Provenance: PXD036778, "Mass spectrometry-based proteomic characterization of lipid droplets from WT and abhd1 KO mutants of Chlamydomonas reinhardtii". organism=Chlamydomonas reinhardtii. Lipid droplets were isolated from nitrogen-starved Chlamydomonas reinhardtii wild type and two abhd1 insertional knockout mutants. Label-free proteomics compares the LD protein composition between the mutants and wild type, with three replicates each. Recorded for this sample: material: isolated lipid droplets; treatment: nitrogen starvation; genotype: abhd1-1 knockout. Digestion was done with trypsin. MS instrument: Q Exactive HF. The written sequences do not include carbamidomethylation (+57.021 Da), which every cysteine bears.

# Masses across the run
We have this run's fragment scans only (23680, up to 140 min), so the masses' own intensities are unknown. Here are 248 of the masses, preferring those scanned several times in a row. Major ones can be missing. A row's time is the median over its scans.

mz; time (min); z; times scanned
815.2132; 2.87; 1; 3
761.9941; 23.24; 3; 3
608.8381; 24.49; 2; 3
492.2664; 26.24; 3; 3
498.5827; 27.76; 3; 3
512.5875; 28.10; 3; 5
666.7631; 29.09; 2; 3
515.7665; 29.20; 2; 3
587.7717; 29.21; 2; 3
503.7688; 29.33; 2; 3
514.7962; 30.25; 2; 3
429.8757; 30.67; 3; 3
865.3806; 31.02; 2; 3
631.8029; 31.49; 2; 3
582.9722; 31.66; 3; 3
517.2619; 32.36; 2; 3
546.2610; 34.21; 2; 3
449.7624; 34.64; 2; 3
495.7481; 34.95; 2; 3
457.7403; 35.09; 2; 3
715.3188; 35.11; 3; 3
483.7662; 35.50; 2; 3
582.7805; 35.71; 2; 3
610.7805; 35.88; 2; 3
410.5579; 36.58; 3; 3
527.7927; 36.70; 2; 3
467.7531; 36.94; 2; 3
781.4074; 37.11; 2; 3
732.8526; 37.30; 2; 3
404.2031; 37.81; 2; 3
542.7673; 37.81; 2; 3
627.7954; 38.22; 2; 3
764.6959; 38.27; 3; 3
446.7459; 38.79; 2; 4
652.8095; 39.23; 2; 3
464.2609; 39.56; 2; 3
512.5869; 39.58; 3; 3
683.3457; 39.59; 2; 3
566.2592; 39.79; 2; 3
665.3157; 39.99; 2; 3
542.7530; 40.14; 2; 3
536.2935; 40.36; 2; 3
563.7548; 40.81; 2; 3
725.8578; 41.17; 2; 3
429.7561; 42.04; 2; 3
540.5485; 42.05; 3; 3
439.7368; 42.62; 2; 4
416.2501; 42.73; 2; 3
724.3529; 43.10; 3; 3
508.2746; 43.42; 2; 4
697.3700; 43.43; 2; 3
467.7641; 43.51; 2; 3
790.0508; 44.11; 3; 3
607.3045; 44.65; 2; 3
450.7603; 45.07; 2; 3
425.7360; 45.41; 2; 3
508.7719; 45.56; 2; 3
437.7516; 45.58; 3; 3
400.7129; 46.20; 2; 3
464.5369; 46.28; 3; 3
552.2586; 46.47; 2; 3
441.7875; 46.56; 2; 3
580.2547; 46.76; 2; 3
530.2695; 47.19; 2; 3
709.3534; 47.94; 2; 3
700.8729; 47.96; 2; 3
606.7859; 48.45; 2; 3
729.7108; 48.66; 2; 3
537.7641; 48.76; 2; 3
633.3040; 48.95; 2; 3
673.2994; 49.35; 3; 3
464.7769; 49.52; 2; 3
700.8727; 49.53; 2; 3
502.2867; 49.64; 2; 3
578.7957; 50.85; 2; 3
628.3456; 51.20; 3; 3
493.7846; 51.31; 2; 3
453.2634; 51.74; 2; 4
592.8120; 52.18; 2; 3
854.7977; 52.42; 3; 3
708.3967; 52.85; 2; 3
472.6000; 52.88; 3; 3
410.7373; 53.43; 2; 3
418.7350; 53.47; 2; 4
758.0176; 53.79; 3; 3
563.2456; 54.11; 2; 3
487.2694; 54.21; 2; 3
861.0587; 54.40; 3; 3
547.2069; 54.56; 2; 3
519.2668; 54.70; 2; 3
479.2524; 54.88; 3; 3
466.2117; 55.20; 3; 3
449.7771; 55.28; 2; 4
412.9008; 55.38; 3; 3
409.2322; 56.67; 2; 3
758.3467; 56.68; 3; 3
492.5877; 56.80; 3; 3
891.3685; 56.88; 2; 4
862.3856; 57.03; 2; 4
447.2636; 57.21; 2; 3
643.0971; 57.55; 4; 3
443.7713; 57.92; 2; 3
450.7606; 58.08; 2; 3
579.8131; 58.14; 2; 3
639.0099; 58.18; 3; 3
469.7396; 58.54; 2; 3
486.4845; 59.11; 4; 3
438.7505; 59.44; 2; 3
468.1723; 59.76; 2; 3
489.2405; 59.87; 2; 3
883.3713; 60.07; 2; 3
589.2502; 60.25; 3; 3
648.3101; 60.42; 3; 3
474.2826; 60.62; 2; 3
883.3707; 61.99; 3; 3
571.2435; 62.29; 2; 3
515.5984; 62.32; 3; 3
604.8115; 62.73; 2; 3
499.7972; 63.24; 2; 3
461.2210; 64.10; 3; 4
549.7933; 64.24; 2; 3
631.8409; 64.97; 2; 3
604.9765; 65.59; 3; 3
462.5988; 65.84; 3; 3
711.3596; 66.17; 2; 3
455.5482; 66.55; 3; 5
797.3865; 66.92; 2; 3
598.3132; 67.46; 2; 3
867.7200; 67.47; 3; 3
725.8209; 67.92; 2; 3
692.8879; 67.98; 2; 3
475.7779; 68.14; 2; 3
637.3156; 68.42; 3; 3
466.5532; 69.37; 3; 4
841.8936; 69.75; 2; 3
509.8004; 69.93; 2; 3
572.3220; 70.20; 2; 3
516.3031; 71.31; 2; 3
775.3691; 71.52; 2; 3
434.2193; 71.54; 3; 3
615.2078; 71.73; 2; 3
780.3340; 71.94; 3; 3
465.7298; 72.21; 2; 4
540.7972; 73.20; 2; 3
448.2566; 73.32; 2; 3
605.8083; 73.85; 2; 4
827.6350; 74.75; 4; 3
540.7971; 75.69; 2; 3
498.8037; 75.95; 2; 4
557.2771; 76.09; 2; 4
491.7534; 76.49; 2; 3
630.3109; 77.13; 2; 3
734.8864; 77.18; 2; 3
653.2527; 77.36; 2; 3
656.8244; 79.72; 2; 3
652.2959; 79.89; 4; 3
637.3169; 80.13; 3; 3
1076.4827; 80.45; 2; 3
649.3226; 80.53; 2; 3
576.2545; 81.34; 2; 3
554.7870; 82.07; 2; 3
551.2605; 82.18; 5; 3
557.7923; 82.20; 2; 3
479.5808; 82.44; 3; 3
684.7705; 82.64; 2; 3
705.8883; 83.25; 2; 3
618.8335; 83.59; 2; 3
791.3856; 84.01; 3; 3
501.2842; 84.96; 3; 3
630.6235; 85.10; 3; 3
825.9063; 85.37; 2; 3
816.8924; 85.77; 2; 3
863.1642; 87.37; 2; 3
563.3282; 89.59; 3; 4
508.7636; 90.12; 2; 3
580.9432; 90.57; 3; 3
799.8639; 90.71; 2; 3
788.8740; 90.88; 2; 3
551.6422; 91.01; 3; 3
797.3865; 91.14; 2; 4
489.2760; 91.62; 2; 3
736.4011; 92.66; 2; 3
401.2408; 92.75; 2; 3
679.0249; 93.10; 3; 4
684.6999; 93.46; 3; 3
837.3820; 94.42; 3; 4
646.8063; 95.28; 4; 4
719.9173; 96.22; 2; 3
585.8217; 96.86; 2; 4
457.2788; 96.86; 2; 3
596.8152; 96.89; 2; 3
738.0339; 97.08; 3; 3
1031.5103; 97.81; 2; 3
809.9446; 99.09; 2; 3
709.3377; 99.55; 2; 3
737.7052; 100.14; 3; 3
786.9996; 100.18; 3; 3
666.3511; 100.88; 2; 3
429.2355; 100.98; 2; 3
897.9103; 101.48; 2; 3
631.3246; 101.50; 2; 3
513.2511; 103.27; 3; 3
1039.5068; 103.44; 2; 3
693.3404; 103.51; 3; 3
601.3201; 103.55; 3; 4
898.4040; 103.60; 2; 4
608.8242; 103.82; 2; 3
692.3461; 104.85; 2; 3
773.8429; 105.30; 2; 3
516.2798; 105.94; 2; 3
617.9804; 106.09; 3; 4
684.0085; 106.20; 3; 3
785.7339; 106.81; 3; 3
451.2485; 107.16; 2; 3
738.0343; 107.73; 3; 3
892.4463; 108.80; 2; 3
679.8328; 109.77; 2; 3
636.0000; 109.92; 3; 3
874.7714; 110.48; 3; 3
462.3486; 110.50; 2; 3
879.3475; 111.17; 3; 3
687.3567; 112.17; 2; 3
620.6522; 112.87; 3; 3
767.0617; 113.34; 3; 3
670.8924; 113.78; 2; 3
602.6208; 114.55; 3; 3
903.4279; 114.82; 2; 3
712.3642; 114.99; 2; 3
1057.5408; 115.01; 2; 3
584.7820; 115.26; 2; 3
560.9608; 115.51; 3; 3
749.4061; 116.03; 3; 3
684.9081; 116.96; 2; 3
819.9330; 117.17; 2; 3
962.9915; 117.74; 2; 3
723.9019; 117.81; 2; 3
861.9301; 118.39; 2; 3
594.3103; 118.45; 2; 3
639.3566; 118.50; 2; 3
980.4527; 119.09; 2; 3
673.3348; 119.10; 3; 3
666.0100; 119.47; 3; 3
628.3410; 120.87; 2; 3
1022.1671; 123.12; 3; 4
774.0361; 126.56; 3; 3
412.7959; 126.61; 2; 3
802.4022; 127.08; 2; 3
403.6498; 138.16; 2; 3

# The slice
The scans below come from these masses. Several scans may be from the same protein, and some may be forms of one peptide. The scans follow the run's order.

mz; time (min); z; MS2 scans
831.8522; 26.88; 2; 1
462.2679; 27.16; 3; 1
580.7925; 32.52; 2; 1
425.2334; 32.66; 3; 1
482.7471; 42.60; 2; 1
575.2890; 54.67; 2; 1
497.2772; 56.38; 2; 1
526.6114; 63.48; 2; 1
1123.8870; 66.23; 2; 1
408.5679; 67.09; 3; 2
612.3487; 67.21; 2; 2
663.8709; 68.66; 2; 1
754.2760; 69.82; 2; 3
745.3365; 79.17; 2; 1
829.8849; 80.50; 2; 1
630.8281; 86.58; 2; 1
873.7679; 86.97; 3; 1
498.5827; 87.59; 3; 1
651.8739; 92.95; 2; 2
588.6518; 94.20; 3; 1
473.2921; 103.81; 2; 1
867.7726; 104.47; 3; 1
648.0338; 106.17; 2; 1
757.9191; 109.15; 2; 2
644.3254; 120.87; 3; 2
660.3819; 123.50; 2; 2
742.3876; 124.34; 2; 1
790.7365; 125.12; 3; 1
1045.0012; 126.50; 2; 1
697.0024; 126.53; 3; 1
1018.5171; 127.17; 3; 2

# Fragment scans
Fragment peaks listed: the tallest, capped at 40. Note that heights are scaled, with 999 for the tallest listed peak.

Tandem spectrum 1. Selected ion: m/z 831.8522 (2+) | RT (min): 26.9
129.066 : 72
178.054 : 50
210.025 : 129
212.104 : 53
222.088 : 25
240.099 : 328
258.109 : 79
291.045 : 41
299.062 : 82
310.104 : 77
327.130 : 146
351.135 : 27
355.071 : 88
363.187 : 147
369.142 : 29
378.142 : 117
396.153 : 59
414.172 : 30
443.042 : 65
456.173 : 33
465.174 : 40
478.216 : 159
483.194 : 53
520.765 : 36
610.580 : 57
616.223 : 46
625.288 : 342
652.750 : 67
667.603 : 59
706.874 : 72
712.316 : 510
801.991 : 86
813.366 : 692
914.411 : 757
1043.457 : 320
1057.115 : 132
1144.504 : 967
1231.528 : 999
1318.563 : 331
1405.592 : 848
Candidate: EQSSSTETTSFDSEK
Conf.: confident
Competing matches: n/a
Protein: Cyanobacterial aminoacyl-tRNA synthetase CAAD domain-containing protein (CHLRE_05g233950v5, A0A2K3DRS1)
Assigned peaks: b2-H2O at 240.099 | b2 at 258.109 | b3-H2O at 327.130 | y3 at 363.187 | y4 at 478.216 | y5 at 625.288 | y6 at 712.316 | y7 at 813.366 | y8 at 914.411 | y9 at 1043.457 | y10 at 1144.504 | y11 at 1231.528 | y12 at 1318.563 | y13 at 1405.592

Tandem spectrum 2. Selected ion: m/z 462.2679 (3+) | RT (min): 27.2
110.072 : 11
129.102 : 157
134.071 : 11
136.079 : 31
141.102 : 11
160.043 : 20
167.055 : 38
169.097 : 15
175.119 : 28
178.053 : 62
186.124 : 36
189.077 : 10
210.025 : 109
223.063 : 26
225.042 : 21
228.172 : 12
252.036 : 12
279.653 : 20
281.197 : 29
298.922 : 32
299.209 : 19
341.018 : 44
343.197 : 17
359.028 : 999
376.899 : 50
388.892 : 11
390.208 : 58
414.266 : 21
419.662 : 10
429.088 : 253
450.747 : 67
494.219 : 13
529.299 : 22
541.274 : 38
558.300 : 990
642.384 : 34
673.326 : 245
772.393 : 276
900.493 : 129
Candidate: GKLSVKVDPASQR
Conf.: confident
Competing matches: n/a
Protein: Aconitate hydratase, mitochondrial (CHLRE_01g042750v5, A0A2K3E7I5)
Assigned peaks: b3-H2O²⁺ at 141.102 | b2-NH3 at 169.097 | y1 at 175.119 | b2 at 186.124 | VK internal at 228.172 | y5²⁺ at 279.653 | b3-H2O at 281.197 | b3 at 299.209 | KVD internal at 343.197 | y3 at 390.208 | y8²⁺ at 450.747 | y5-NH3 at 541.274 | y5 at 558.300 | y6 at 673.326 | y7 at 772.393 | y8 at 900.493

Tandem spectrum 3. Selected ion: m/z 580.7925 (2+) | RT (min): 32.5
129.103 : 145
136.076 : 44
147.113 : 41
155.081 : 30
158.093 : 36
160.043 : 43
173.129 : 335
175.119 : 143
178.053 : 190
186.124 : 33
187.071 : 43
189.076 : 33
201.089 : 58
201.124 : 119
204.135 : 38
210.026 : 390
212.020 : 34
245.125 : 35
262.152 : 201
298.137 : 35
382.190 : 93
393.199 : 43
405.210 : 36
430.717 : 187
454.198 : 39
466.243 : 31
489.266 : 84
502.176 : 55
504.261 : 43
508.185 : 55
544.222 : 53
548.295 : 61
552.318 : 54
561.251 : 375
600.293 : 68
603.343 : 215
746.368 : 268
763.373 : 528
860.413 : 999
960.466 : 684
Candidate: SLVDEQENVK
Conf.: probable
Competing matches: n/a
Protein: Ribulose bisphosphate carboxylase/oxygenase activase, chloroplastic (P23489)
Assigned peaks: y1-H2O at 129.103 | y1 at 147.113 | a2 at 173.129 | b2 at 201.124 | y4 at 489.266 | DEQE internal at 502.176 | y5-NH3 at 600.293 | y6 at 746.368 | y8 at 960.466

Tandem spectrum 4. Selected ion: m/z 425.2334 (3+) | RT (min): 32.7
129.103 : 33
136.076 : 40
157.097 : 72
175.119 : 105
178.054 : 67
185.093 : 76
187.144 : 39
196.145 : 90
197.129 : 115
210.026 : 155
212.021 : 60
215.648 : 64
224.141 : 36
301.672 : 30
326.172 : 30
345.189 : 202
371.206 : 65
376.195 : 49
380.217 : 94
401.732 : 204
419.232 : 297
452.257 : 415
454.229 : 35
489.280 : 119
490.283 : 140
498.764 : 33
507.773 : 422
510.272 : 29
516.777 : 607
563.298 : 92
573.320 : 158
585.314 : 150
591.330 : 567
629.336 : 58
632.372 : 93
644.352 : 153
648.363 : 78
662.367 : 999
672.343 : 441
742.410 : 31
Candidate: QLETLSGDRVR
Conf.: confident
Competing matches: n/a
Assigned peaks: y1 at 175.119 | y3²⁺ at 215.648 | b2-H2O at 224.141 | y5²⁺ at 301.672 | y6²⁺ at 345.189 | DRV internal at 371.206 | y7²⁺ at 401.732 | prec-H2O³⁺ at 419.232 | y8²⁺ at 452.257 | b4-H2O at 454.229 | y9-H2O²⁺ at 507.773 | y9²⁺ at 516.777 | y10²⁺ at 573.320 | y6-NH3 at 672.343

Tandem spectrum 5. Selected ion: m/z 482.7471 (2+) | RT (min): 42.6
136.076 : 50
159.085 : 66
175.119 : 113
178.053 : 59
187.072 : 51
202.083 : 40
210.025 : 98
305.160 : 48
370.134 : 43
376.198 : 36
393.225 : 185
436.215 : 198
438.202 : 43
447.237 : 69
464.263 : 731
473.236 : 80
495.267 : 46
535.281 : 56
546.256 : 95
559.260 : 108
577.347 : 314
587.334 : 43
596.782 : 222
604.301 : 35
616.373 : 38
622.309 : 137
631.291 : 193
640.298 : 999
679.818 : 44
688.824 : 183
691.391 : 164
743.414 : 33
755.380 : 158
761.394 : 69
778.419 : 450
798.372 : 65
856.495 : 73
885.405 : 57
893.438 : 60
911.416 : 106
Candidate: ADSGGAIAFR
Conf.: confident
Competing matches: n/a
Protein: Uncharacterized protein (CHLRE_17g728450v5, A0A2K3CQT5)
Assigned peaks: y1 at 175.119 | b2 at 187.072 | SGG internal at 202.083 | y2-NH3 at 305.160 | b5-H2O at 370.134 | y3-NH3 at 376.198 | y3 at 393.225 | y5 at 577.347 | y7 at 691.391 | y8-NH3 at 761.394 | y8 at 778.419

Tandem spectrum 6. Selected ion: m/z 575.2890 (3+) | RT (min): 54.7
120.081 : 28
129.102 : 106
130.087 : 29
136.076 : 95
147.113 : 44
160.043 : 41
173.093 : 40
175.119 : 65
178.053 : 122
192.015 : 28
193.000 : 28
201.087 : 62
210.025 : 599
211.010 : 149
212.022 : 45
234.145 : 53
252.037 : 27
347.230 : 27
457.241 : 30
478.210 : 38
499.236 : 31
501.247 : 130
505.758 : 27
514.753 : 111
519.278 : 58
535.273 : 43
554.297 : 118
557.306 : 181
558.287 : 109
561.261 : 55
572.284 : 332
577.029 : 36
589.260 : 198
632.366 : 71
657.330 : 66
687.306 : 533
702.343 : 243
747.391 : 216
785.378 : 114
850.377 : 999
Candidate: SSREELM[Oxidation]KDIGDLSK
Conf.: confident
Competing matches: n/a
Protein: Cyanobacterial aminoacyl-tRNA synthetase CAAD domain-containing protein (CHLRE_05g233950v5, A0A2K3DRS1)
Assigned peaks: y1-H2O at 129.102 | y1-NH3 at 130.087 | y1 at 147.113 | y2 at 234.145 | y3 at 347.230 | y5 at 519.278 | a5 at 561.261 | b5 at 589.260 | y6 at 632.366 | b6 at 702.343 | y7 at 747.391 | b7-CH4SO at 785.378

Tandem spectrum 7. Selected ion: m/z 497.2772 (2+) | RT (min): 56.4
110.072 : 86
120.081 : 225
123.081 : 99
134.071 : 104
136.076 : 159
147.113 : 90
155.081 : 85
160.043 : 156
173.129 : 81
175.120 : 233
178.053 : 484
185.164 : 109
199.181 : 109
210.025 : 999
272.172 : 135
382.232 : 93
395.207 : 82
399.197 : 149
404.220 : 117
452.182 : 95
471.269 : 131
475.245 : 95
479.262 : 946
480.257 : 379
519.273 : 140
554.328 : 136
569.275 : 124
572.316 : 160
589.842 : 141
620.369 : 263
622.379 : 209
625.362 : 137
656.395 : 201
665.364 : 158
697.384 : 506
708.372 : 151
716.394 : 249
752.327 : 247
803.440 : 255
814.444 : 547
Candidate: unidentified

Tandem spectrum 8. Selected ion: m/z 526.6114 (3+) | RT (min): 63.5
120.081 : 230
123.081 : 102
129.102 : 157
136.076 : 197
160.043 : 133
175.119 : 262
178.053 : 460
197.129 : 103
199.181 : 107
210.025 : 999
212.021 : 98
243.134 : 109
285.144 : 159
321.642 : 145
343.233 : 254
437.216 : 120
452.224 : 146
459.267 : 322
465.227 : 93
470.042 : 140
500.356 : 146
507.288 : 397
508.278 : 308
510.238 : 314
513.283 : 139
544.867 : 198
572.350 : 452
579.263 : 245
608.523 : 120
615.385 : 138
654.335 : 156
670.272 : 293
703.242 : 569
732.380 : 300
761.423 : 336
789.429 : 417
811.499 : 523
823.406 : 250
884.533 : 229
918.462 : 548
Candidate: TRHDCPPVDLLVR
Conf.: confident
Competing matches: n/a
Protein: Alkyl transferase (CHLRE_06g263289v5, A0A2K3DMU4)
Assigned peaks: y1 at 175.119 | y4 at 500.356 | b4 at 510.238 | y5 at 615.385 | b5 at 670.272 | y7 at 811.499

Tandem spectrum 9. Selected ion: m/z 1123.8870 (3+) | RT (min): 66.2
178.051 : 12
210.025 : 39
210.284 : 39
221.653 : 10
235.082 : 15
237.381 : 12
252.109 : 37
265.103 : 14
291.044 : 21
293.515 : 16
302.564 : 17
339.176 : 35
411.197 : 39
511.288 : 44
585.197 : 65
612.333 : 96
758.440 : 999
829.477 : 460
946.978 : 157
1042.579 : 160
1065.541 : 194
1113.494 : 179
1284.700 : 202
Candidate: no reliable match

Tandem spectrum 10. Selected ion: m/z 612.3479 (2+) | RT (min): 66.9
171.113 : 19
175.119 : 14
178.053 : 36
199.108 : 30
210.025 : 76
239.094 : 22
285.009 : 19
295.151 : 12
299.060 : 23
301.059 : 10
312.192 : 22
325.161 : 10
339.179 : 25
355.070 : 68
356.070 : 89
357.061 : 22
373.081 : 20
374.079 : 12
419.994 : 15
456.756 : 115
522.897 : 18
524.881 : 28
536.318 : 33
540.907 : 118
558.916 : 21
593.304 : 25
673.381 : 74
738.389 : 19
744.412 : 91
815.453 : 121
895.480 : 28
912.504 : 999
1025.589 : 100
Candidate: TPLPAAHTLFR
Conf.: confident
Competing matches: n/a
Protein: Glycosyltransferase subfamily 4-like N-terminal domain-containing protein (CHLRE_12g516550v5, A0A2K3D3T2)
Assigned peaks: a2 at 171.113 | y1 at 175.119 | b2 at 199.108 | b3 at 312.192 | y8²⁺ at 456.756 | y4 at 536.318 | y5 at 673.381 | y6 at 744.412 | y7 at 815.453 | y8-NH3 at 895.480 | y8 at 912.504 | y9 at 1025.589

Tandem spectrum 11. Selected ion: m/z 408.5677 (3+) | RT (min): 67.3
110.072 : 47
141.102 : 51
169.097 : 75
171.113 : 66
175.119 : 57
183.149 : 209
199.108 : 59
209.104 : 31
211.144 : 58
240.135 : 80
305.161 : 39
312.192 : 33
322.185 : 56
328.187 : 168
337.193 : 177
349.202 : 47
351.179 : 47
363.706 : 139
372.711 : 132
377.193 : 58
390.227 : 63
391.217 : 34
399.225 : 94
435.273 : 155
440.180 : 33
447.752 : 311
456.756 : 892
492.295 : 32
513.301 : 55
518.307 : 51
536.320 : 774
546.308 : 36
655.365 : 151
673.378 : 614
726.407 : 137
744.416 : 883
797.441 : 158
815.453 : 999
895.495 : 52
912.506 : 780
The same neutral mass as scan 10, in a different charge state and at about the same time. Shared peaks include that scan's b3, y1, y4, y5, y6, y7, y8 and y8²⁺.
Candidate: TPLPAAHTLFR
Conf.: confident
Competing matches: n/a
Protein: Glycosyltransferase subfamily 4-like N-terminal domain-containing protein (CHLRE_12g516550v5, A0A2K3D3T2)
Assigned peaks: imm(H) at 110.072 | PA-CO internal at 141.102 | PA internal at 169.097 | a2 at 171.113 | y1 at 175.119 | PL-CO internal at 183.149 | b2 at 199.108 | AH internal at 209.104 | PL internal at 211.144 | PAA internal at 240.135 | y2-NH3 at 305.161 | b3 at 312.192 | y2 at 322.185 | y5-H2O²⁺ at 328.187 | y5²⁺ at 337.193 | y6-H2O²⁺ at 363.706 | y6²⁺ at 372.711 | PAAH internal at 377.193 | y7-H2O²⁺ at 399.225 | y3 at 435.273 | y8-H2O²⁺ at 447.752 | y8²⁺ at 456.756 | y9²⁺ at 513.301 | y4-H2O at 518.307 | y4 at 536.320 | y5-H2O at 655.365 | y5 at 673.378 | y6-H2O at 726.407 | y6 at 744.416 | y7-H2O at 797.441 | y7 at 815.453 | y8 at 912.506

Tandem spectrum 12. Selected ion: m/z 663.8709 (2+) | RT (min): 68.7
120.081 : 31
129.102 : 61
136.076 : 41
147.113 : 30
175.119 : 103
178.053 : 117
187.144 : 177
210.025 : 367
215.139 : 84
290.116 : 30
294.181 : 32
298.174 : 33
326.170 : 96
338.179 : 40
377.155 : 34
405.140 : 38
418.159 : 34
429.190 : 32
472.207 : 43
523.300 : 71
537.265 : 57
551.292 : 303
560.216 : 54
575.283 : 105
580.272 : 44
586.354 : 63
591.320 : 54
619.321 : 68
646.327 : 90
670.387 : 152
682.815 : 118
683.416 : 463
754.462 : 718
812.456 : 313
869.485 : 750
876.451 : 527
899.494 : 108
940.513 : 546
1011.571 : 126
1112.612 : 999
Candidate: TITAADAPQVLAR
Conf.: confident
Competing matches: n/a
Protein: EF-hand domain-containing protein (CHLRE_03g200000v5, A8IXR2)
Assigned peaks: y1 at 175.119 | a2 at 187.144 | b2 at 215.139 | b3-H2O at 298.174 | y6 at 683.416 | y7 at 754.462 | y8 at 869.485 | y9 at 940.513 | y10 at 1011.571 | y11 at 1112.612

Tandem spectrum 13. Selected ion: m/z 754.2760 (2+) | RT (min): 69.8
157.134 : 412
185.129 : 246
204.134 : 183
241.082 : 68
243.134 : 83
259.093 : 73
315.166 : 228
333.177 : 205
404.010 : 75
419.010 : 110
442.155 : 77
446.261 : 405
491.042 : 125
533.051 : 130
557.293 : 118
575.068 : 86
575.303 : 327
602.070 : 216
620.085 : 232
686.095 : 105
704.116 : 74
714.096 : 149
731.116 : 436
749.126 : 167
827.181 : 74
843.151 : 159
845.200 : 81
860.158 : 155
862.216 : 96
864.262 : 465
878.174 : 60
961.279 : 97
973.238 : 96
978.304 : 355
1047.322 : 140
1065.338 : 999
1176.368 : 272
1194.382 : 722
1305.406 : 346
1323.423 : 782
Candidate: unknown

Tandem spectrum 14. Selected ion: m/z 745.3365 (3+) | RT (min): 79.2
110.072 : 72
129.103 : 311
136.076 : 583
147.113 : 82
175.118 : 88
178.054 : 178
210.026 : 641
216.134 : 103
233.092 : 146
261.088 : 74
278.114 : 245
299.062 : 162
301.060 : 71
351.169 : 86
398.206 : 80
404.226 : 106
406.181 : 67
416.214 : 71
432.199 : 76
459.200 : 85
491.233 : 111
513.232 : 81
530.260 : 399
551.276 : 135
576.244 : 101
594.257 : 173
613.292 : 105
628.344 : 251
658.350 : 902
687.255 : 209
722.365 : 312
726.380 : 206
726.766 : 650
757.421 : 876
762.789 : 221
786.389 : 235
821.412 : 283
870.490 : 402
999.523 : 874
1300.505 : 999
Candidate: YNSSFHCFQEIVKNEGM[Oxidation]K
Conf.: probable
Competing matches: n/a
Protein: ADP,ATP carrier protein (ABT, P27080)
Assigned peaks: imm(H) at 110.072 | y1-H2O at 129.103 | imm(Y) at 136.076 | y1 at 147.113 | b2-NH3 at 261.088 | b2 at 278.114 | y3 at 351.169 | y4-CH4SO at 416.214 | SSFH internal at 459.200 | y5-CH4SO at 530.260 | y5-H2O at 576.244 | y5 at 594.257 | y6-CH4SO at 658.350 | y7-CH4SO at 757.421 | y7 at 821.412 | b10 at 1300.505

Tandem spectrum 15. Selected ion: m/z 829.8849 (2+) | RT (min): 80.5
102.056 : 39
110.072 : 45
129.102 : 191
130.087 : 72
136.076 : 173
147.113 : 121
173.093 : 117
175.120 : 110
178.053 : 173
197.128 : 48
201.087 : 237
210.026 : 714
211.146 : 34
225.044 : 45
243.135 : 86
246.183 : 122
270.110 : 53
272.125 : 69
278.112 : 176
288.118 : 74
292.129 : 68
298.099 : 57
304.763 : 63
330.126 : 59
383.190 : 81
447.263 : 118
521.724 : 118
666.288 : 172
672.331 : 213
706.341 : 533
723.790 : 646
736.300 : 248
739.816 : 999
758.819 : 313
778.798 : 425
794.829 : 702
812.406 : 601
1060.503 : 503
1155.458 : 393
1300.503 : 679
Compared with scan 14, the neutral mass is about 575.23 Da lighter. Shared peaks include scan 14's b2, b10 and y1. Shifted by that mass: that scan's y7 to 246.183 (y2 here).
Candidate: YNSSFHCFQEIVK
Conf.: probable
Competing matches: n/a
Protein: ADP,ATP carrier protein (ABT, P27080)
Assigned peaks: imm(E) at 102.056 | imm(H) at 110.072 | y1-H2O at 129.102 | y1-NH3 at 130.087 | imm(Y) at 136.076 | y1 at 147.113 | y2 at 246.183 | b2 at 278.112 | b6 at 736.300 | b10 at 1300.503

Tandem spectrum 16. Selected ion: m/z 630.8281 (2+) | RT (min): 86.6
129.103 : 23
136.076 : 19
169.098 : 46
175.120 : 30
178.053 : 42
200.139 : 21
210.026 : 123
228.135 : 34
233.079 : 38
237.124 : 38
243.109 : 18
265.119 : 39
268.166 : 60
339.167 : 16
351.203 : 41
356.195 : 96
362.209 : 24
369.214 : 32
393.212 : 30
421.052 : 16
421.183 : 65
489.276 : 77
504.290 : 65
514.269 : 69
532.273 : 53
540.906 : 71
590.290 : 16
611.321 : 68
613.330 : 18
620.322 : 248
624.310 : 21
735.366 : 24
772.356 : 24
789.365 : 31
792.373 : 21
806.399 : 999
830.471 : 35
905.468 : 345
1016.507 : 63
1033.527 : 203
Candidate: LNQVWMSINR
Conf.: confident
Competing matches: n/a
Protein: cytochrome-c oxidase (cox2b, Q9AU02)
Assigned peaks: y1 at 175.120 | a2 at 200.139 | b2 at 228.135 | NQ internal at 243.109 | b3-NH3 at 339.167 | b3 at 356.195 | y4 at 489.276 | y5 at 620.322 | b5-NH3 at 624.310 | y6 at 806.399 | y7 at 905.468 | y8-NH3 at 1016.507 | y8 at 1033.527

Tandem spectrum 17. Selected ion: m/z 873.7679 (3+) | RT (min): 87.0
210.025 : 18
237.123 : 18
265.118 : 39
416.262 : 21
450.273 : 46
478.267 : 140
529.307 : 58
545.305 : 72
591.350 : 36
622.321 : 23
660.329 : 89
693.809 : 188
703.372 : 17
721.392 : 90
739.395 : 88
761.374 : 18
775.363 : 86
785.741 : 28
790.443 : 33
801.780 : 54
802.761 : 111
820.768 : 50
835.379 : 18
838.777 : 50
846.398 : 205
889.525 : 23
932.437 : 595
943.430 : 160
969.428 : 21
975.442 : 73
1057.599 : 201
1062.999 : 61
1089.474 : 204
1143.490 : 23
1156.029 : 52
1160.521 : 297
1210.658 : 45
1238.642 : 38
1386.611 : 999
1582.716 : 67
Candidate: unassigned

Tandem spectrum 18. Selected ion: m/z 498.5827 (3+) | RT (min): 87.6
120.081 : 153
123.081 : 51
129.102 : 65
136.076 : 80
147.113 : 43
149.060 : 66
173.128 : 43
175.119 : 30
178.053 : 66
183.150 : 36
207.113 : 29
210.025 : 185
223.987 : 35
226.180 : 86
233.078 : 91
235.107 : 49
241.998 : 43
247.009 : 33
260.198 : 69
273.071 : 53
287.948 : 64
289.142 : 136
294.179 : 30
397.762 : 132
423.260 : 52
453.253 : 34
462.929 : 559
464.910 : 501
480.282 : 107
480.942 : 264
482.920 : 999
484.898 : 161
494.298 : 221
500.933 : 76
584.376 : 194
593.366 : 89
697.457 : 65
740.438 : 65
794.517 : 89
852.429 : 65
Candidate: FKSM[Oxidation]DEFVAYLK
Conf.: probable
Competing matches: n/a
Protein: Uncharacterized protein (CHLRE_01g010400v5, A8HP72)
Assigned peaks: imm(F) at 120.081 | y1-H2O at 129.102 | imm(Y) at 136.076 | y1 at 147.113 | y2 at 260.198 | y3 at 423.260 | y4 at 494.298 | y5 at 593.366 | y6 at 740.438

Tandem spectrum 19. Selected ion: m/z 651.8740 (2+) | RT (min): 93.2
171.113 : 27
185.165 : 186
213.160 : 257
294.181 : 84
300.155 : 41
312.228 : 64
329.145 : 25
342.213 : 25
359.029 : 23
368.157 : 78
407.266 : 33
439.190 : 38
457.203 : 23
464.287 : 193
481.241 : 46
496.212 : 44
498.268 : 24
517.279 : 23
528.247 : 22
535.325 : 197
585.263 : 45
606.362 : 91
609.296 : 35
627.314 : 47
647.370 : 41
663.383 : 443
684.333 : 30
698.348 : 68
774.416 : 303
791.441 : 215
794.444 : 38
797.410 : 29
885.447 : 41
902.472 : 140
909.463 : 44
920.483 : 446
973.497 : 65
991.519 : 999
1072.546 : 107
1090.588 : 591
Candidate: VLVAEQGAAGLFK
Conf.: confident
Competing matches: n/a
Protein: CR057 protein (CHLRE_03g172300v5, Q84X74)
Assigned peaks: VA internal at 171.113 | a2 at 185.165 | b2 at 213.160 | y2 at 294.181 | VAE internal at 300.155 | b3 at 312.228 | AEQ internal at 329.145 | y3 at 407.266 | y4 at 464.287 | y5 at 535.325 | y6 at 606.362 | y7 at 663.383 | y8-NH3 at 774.416 | y8 at 791.441 | y9-H2O at 902.472 | y9 at 920.483 | y10 at 991.519 | y11 at 1090.588

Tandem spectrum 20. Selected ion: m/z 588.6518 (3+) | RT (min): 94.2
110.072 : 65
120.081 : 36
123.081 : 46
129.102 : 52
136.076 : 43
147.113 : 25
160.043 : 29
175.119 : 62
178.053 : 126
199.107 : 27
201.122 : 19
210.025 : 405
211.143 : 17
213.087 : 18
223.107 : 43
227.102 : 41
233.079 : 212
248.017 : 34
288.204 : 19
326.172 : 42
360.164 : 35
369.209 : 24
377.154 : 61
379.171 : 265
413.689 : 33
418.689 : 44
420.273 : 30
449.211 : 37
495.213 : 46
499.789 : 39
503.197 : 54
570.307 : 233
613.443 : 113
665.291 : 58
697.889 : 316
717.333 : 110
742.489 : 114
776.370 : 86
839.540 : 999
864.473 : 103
Candidate: SYHDITHAPEVLLLR
Conf.: confident
Competing matches: n/a
Protein: ER membrane protein complex subunit 1 (CHLRE_01g042550v5, A0A2K3E7I4)
Assigned peaks: imm(H) at 110.072 | imm(Y) at 136.076 | y1 at 175.119 | PE-CO internal at 199.107 | a2 at 223.107 | PE internal at 227.102 | y2 at 288.204 | PEV internal at 326.172 | a3 at 360.164 | b7-H2O²⁺ at 418.689 | y7²⁺ at 420.273 | b4 at 503.197 | y5 at 613.443 | b6 at 717.333 | y6 at 742.489 | y7 at 839.540

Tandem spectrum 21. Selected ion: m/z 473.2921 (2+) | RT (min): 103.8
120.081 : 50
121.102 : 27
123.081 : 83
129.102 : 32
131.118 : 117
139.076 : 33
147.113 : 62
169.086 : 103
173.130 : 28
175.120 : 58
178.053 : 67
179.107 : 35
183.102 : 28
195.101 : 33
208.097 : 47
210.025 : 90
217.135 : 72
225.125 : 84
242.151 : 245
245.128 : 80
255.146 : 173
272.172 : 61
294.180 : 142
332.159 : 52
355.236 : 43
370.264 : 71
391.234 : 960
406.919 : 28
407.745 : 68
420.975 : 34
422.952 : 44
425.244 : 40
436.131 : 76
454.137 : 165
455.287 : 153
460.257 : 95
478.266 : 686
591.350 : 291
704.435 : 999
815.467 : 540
Candidate: LQLLSPFK
Conf.: confident
Competing matches: n/a
Protein: Aconitate hydratase, mitochondrial (CHLRE_01g042750v5, A0A2K3E7I5)
Assigned peaks: imm(F) at 120.081 | y1-H2O at 129.102 | y1 at 147.113 | PF-CO internal at 217.135 | b2-NH3 at 225.125 | b2 at 242.151 | PF internal at 245.128 | y2 at 294.180 | SPF internal at 332.159 | b3 at 355.236 | y3 at 391.234 | y7-H2O²⁺ at 407.745 | y4-H2O at 460.257 | y4 at 478.266 | y5 at 591.350 | y6 at 704.435 | y7-NH3 at 815.467

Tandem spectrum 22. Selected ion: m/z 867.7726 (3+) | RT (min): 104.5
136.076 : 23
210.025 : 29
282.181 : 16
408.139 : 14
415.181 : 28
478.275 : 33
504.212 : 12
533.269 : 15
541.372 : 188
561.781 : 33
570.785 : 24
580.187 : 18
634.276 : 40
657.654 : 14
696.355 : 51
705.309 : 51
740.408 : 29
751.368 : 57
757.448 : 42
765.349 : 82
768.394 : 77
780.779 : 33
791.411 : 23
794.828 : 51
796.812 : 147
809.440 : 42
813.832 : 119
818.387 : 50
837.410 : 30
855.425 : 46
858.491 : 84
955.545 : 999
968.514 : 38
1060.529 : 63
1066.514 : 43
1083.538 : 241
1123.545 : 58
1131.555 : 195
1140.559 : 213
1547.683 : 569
Candidate: QTDRPAVSIDGYEDVPTSEPALLK
Conf.: probable
Competing matches: n/a
Protein: Granulins domain-containing protein (CHLRE_05g247851v5, A8I5R9)
Assigned peaks: imm(Y) at 136.076 | PAL internal at 282.181 | YED internal at 408.139 | PTSE internal at 415.181 | y9²⁺ at 478.275 | b10-H2O²⁺ at 533.269 | y5 at 541.372 | b11-H2O²⁺ at 561.781 | b11²⁺ at 570.785 | y7-NH3 at 740.408 | b7-NH3 at 751.368 | y7 at 757.448 | b14-H2O²⁺ at 765.349 | b7 at 768.394 | b8-H2O at 837.410 | b8 at 855.425 | y8 at 858.491 | y9 at 955.545 | b9 at 968.514 | b10-NH3 at 1066.514 | b10 at 1083.538 | b11-NH3 at 1123.545 | b11 at 1140.559 | b14 at 1547.683
Another precursor seems to contribute: M[Oxidation]VQEVAELIAGACGGGR, charge 2, m/z 867.42; its peaks: b4 at 504.212 | y8 at 705.309 | y9 at 818.387 | y12 at 1131.555

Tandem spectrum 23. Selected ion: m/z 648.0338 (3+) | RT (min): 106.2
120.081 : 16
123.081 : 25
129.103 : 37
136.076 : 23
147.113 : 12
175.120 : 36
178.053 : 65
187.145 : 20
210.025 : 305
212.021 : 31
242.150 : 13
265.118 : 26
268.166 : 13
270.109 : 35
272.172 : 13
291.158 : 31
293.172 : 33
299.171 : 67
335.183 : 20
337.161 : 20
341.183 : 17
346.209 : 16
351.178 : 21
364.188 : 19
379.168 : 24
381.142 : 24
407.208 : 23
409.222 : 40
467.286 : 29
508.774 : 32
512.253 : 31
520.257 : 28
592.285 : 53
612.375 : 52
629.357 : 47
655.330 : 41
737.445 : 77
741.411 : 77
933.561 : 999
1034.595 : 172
Candidate: QGLLQPGDVTPVALHGALR
Conf.: probable
Competing matches: n/a
Protein: Alkyl transferase (CHLRE_06g263289v5, A0A2K3DMU4)
Assigned peaks: y1 at 175.120 | LQ internal at 242.150 | PVA internal at 268.166 | PGD internal at 270.109 | b3 at 299.171 | y9²⁺ at 467.286 | y7 at 737.445 | y9 at 933.561 | y10 at 1034.595

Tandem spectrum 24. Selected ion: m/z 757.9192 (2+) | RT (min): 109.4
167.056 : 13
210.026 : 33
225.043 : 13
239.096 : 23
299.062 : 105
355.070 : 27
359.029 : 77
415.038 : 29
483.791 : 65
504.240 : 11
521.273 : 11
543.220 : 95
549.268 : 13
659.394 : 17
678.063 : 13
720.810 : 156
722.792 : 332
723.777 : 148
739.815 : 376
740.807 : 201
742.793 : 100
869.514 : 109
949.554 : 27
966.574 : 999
Candidate: FSSNLPPISLGGAVR
Conf.: possible
Competing matches: n/a
Protein: Uncharacterized protein (CHLRE_10g459250v5, A8I0Y2), if the peptide is right
Assigned peaks: y10²⁺ at 483.791 | a5 at 521.273 | b5 at 549.268 | y9 at 869.514 | y10-NH3 at 949.554 | y10 at 966.574

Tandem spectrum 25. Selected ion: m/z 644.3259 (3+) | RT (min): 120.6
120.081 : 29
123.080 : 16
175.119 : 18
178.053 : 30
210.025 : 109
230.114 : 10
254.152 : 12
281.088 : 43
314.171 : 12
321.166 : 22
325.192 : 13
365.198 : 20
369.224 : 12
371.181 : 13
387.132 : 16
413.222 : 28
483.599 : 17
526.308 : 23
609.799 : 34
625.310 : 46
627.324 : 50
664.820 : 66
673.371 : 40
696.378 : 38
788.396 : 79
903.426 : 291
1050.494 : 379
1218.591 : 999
Candidate: LGTALEQPAFDDFLTHR
Conf.: confident
Competing matches: n/a
Protein: Glycosyltransferase subfamily 4-like N-terminal domain-containing protein (CHLRE_12g516550v5, A0A2K3D3T2)
Assigned peaks: imm(F) at 120.081 | y1 at 175.119 | GTA internal at 230.114 | b3-H2O at 254.152 | ALE internal at 314.171 | b4-H2O at 325.192 | y3 at 413.222 | y4 at 526.308 | y10²⁺ at 609.799 | y11-H2O²⁺ at 664.820 | y5 at 673.371 | y6 at 788.396 | y7 at 903.426 | y8 at 1050.494 | y10 at 1218.591

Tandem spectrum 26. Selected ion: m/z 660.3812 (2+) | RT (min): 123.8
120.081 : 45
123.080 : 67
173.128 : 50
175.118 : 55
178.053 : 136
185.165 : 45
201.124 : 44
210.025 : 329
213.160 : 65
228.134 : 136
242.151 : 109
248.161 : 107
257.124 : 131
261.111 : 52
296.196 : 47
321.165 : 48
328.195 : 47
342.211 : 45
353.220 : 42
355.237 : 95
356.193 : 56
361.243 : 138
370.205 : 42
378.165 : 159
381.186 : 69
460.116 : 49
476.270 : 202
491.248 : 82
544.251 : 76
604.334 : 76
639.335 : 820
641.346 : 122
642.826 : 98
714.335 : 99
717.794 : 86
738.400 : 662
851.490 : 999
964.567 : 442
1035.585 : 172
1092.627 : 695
Candidate: GAVGALLVYDITK
Conf.: confident
Competing matches: n/a
Protein: Ras-related protein YPTC6 (YPTC6, Q39572)
Assigned peaks: LV-CO internal at 185.165 | LV internal at 213.160 | b3 at 228.134 | GAL internal at 242.151 | y2 at 248.161 | a5 at 328.195 | b5 at 356.193 | y3 at 361.243 | VYD internal at 378.165 | y4 at 476.270 | LVYD internal at 491.248 | y5 at 639.335 | y6 at 738.400 | y7 at 851.490 | y8 at 964.567 | y10 at 1092.627

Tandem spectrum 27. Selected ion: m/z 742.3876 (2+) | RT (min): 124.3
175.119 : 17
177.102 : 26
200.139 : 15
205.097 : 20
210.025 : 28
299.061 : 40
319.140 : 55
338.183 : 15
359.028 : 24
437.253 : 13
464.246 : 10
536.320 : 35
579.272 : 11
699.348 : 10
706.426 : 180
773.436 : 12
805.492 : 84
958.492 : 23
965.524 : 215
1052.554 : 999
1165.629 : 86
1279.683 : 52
Candidate: GFNISCVGIVVYR
Conf.: confident
Competing matches: n/a
Protein: ADP,ATP carrier protein (ABT, P27080)
Assigned peaks: y1 at 175.119 | a2 at 177.102 | b2 at 205.097 | b3 at 319.140 | y2 at 338.183 | y3 at 437.253 | y4 at 536.320 | y6 at 706.426 | y7 at 805.492 | y8 at 965.524 | y9 at 1052.554 | y10 at 1165.629 | y11 at 1279.683

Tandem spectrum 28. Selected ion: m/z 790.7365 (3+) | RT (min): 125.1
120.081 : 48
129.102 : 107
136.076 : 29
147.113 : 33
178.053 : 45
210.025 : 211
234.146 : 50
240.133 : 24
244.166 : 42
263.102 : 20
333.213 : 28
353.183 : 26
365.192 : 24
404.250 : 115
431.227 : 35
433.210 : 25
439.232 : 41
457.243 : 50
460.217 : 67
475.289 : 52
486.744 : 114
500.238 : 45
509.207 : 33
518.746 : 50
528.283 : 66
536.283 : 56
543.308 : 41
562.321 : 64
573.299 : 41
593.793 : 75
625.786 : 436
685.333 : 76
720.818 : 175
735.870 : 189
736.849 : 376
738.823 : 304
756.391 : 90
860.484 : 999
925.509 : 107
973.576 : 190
Candidate: [Acetyl]-AKEEKNFM[Oxidation]VDFLAGGLSAAVSK
Conf.: confident
Competing matches: n/a
Protein: ADP,ATP carrier protein (ABT, P27080)
Assigned peaks: imm(F) at 120.081 | y1-H2O at 129.102 | y1 at 147.113 | y2 at 234.146 | DF internal at 263.102 | y3 at 333.213 | b3-H2O at 353.183 | y4 at 404.250 | y5 at 475.289 | b4 at 500.238 | FM[Oxidation]VD internal at 509.207 | b8²⁺ at 518.746 | y6 at 562.321 | b10²⁺ at 625.786 | y10 at 860.484 | y11 at 973.576

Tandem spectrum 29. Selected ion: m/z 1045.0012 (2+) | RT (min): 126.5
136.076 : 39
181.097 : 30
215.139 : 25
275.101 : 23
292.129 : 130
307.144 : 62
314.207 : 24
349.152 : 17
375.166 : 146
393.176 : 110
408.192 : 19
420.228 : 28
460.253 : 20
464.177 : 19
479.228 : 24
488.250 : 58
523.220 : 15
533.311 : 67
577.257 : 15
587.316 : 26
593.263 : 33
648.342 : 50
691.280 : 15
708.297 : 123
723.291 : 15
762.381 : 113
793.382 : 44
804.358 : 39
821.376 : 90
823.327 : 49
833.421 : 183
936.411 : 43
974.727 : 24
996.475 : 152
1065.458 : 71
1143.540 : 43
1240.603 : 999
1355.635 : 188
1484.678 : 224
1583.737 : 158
Candidate: YQTLVEDPFYANDLICK
Conf.: confident
Competing matches: n/a
Protein: Uncharacterized protein (CHLRE_01g010400v5, A8HP72)
Assigned peaks: imm(Y) at 136.076 | TL internal at 215.139 | b2-NH3 at 275.101 | b2 at 292.129 | y2 at 307.144 | TLV internal at 314.207 | YAN internal at 349.152 | b3-H2O at 375.166 | b3 at 393.176 | PFY internal at 408.192 | y3 at 420.228 | YAND internal at 464.177 | PFYA internal at 479.228 | b4-H2O at 488.250 | DPFY internal at 523.220 | y4 at 533.311 | b5-H2O at 587.316 | y5 at 648.342 | PFYAND internal at 708.297 | y6 at 762.381 | y7 at 833.421 | y8 at 996.475 | y9 at 1143.540 | y10 at 1240.603 | y11 at 1355.635 | y12 at 1484.678 | y13 at 1583.737

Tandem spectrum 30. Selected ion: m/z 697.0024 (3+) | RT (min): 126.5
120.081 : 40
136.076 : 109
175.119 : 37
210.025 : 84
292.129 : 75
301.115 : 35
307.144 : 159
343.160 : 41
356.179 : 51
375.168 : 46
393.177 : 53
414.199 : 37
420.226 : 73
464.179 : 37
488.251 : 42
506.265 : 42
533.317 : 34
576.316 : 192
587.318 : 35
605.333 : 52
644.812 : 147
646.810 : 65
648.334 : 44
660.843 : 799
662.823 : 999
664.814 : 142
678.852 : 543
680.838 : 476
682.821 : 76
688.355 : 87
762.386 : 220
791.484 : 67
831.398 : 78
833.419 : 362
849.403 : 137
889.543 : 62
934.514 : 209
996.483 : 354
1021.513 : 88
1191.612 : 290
Same neutral mass as scan 29, in a different charge state and at about the same time. Shared peaks include that scan's b3, y2, y3, y4, y5, y6, y7 and y8.
Candidate: YQTLVEDPFYANDLICK
Conf.: confident
Competing matches: n/a
Protein: Uncharacterized protein (CHLRE_01g010400v5, A8HP72)
Assigned peaks: imm(F) at 120.081 | imm(Y) at 136.076 | b2 at 292.129 | AND internal at 301.115 | y2 at 307.144 | NDL internal at 343.160 | b3-H2O at 375.168 | b3 at 393.177 | ANDL internal at 414.199 | y3 at 420.226 | YAND internal at 464.179 | b4-H2O at 488.251 | b4 at 506.265 | y4 at 533.317 | b5-H2O at 587.318 | b5 at 605.333 | y5 at 648.334 | y6 at 762.386 | b7-H2O at 831.398 | y7 at 833.419 | b7 at 849.403 | y8 at 996.483

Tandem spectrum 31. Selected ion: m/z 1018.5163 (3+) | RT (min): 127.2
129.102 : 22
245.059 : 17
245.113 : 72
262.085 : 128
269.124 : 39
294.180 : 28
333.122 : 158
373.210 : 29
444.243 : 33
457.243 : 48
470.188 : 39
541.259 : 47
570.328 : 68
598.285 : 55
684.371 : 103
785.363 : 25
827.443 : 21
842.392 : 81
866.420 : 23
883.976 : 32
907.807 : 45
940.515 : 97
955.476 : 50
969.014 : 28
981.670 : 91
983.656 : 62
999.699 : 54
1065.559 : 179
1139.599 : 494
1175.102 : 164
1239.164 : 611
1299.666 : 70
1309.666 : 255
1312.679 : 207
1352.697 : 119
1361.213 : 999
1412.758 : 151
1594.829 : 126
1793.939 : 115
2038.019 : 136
Candidate: M[Oxidation]NAPPVYLNPFTNRIPGSILGPEDAKPE
Conf.: probable
Competing matches: n/a
Protein: Cytochrome c oxidase subunit (COX90, Q8LK22)
Assigned peaks: b2-NH3 at 245.059 | y2 at 245.113 | b2 at 262.085 | b3-CH4SO at 269.124 | PPV internal at 294.180 | b3 at 333.122 | y3 at 373.210 | y4 at 444.243 | PPVY internal at 457.243 | y5-H2O at 541.259 | PPVYL internal at 570.328 | y12-NH3²⁺ at 598.285 | PPVYLN internal at 684.371 | y7 at 785.363 | y8 at 842.392 | y25³⁺ at 907.807 | y9 at 955.476 | b22-NH3²⁺ at 1175.102 | y13 at 1309.666 | y24²⁺ at 1312.679 | y25-NH3²⁺ at 1352.697 | y25²⁺ at 1361.213 | y17 at 1793.939

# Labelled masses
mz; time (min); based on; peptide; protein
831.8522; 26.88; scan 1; EQSSSTETTSFDSEK; Cyanobacterial aminoacyl-tRNA synthetase CAAD domain-containing protein (A0A2K3DRS1)
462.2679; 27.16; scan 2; GKLSVKVDPASQR; Aconitate hydratase, mitochondrial (A0A2K3E7I5)
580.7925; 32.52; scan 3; SLVDEQENVK; Ribulose bisphosphate carboxylase/oxygenase activase, chloroplastic (P23489)
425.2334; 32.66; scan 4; QLETLSGDRVR; -
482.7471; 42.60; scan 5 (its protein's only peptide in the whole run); ADSGGAIAFR; Uncharacterized protein (A0A2K3CQT5) (rests on one peptide)
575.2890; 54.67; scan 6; SSREELM[Oxidation]KDIGDLSK; Cyanobacterial aminoacyl-tRNA synthetase CAAD domain-containing protein (A0A2K3DRS1)
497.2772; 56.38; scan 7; no label; -
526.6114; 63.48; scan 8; TRHDCPPVDLLVR; Alkyl transferase (A0A2K3DMU4)
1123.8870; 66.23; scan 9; no label; -
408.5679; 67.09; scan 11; TPLPAAHTLFR; Glycosyltransferase subfamily 4-like N-terminal domain-containing protein (A0A2K3D3T2)
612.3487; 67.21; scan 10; TPLPAAHTLFR; Glycosyltransferase subfamily 4-like N-terminal domain-containing protein (A0A2K3D3T2)
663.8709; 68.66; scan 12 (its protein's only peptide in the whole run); TITAADAPQVLAR; EF-hand domain-containing protein (A8IXR2) (rests on one peptide)
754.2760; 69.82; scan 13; no label; -
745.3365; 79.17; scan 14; YNSSFHCFQEIVKNEGM[Oxidation]K; ABT
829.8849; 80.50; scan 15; YNSSFHCFQEIVK; ABT
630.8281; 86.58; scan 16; LNQVWMSINR; cox2b
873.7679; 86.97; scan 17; no label; -
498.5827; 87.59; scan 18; FKSM[Oxidation]DEFVAYLK; Uncharacterized protein (A8HP72)
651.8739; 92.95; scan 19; VLVAEQGAAGLFK; CR057 protein (Q84X74)
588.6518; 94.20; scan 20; SYHDITHAPEVLLLR; ER membrane protein complex subunit 1 (A0A2K3E7I4)
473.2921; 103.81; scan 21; LQLLSPFK; Aconitate hydratase, mitochondrial (A0A2K3E7I5)
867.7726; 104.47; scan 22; QTDRPAVSIDGYEDVPTSEPALLK; Granulins domain-containing protein (A8I5R9)
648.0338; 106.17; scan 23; QGLLQPGDVTPVALHGALR; Alkyl transferase (A0A2K3DMU4)
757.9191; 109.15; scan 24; FSSNLPPISLGGAVR (uncertain); Uncharacterized protein (A8I0Y2), if the peptide is right
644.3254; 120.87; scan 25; LGTALEQPAFDDFLTHR; Glycosyltransferase subfamily 4-like N-terminal domain-containing protein (A0A2K3D3T2)
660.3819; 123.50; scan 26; GAVGALLVYDITK; YPTC6
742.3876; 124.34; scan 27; GFNISCVGIVVYR; ABT
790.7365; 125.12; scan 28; [Acetyl]-AKEEKNFM[Oxidation]VDFLAGGLSAAVSK; ABT
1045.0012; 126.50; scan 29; YQTLVEDPFYANDLICK; Uncharacterized protein (A8HP72)
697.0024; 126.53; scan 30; YQTLVEDPFYANDLICK; Uncharacterized protein (A8HP72)
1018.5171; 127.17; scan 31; M[Oxidation]NAPPVYLNPFTNRIPGSILGPEDAKPE; COX90

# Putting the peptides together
- Scans 1 and 6: 2 peptides of Cyanobacterial aminoacyl-tRNA synthetase CAAD domain-containing protein (CHLRE_05g233950v5, A0A2K3DRS1). These scans cover residues 41-55 and 124-138 of its 144 residues.
- Scans 2 and 21: 2 peptides of Aconitate hydratase, mitochondrial (CHLRE_01g042750v5, A0A2K3E7I5). These scans cover residues 596-616 of its 828 residues.
- Scans 8 and 23: 2 peptides of Alkyl transferase (CHLRE_06g263289v5, A0A2K3DMU4). These scans cover residues 187-218 of its 462 residues.
- Scans 10, 11 and 25: 2 peptides of Glycosyltransferase subfamily 4-like N-terminal domain-containing protein (CHLRE_12g516550v5, A0A2K3D3T2). These scans cover residues 109-119 and 121-137 of its 392 residues.
- Scans 14, 15, 27 and 28: 4 peptides of ADP,ATP carrier protein (ABT, P27080). These scans cover residues 2-23, 178-190 and 251-268 of its 308 residues.
- Scans 18, 29 and 30: 2 peptides of Uncharacterized protein (CHLRE_01g010400v5, A8HP72). These scans cover residues 45-61 and 144-155 of its 187 residues.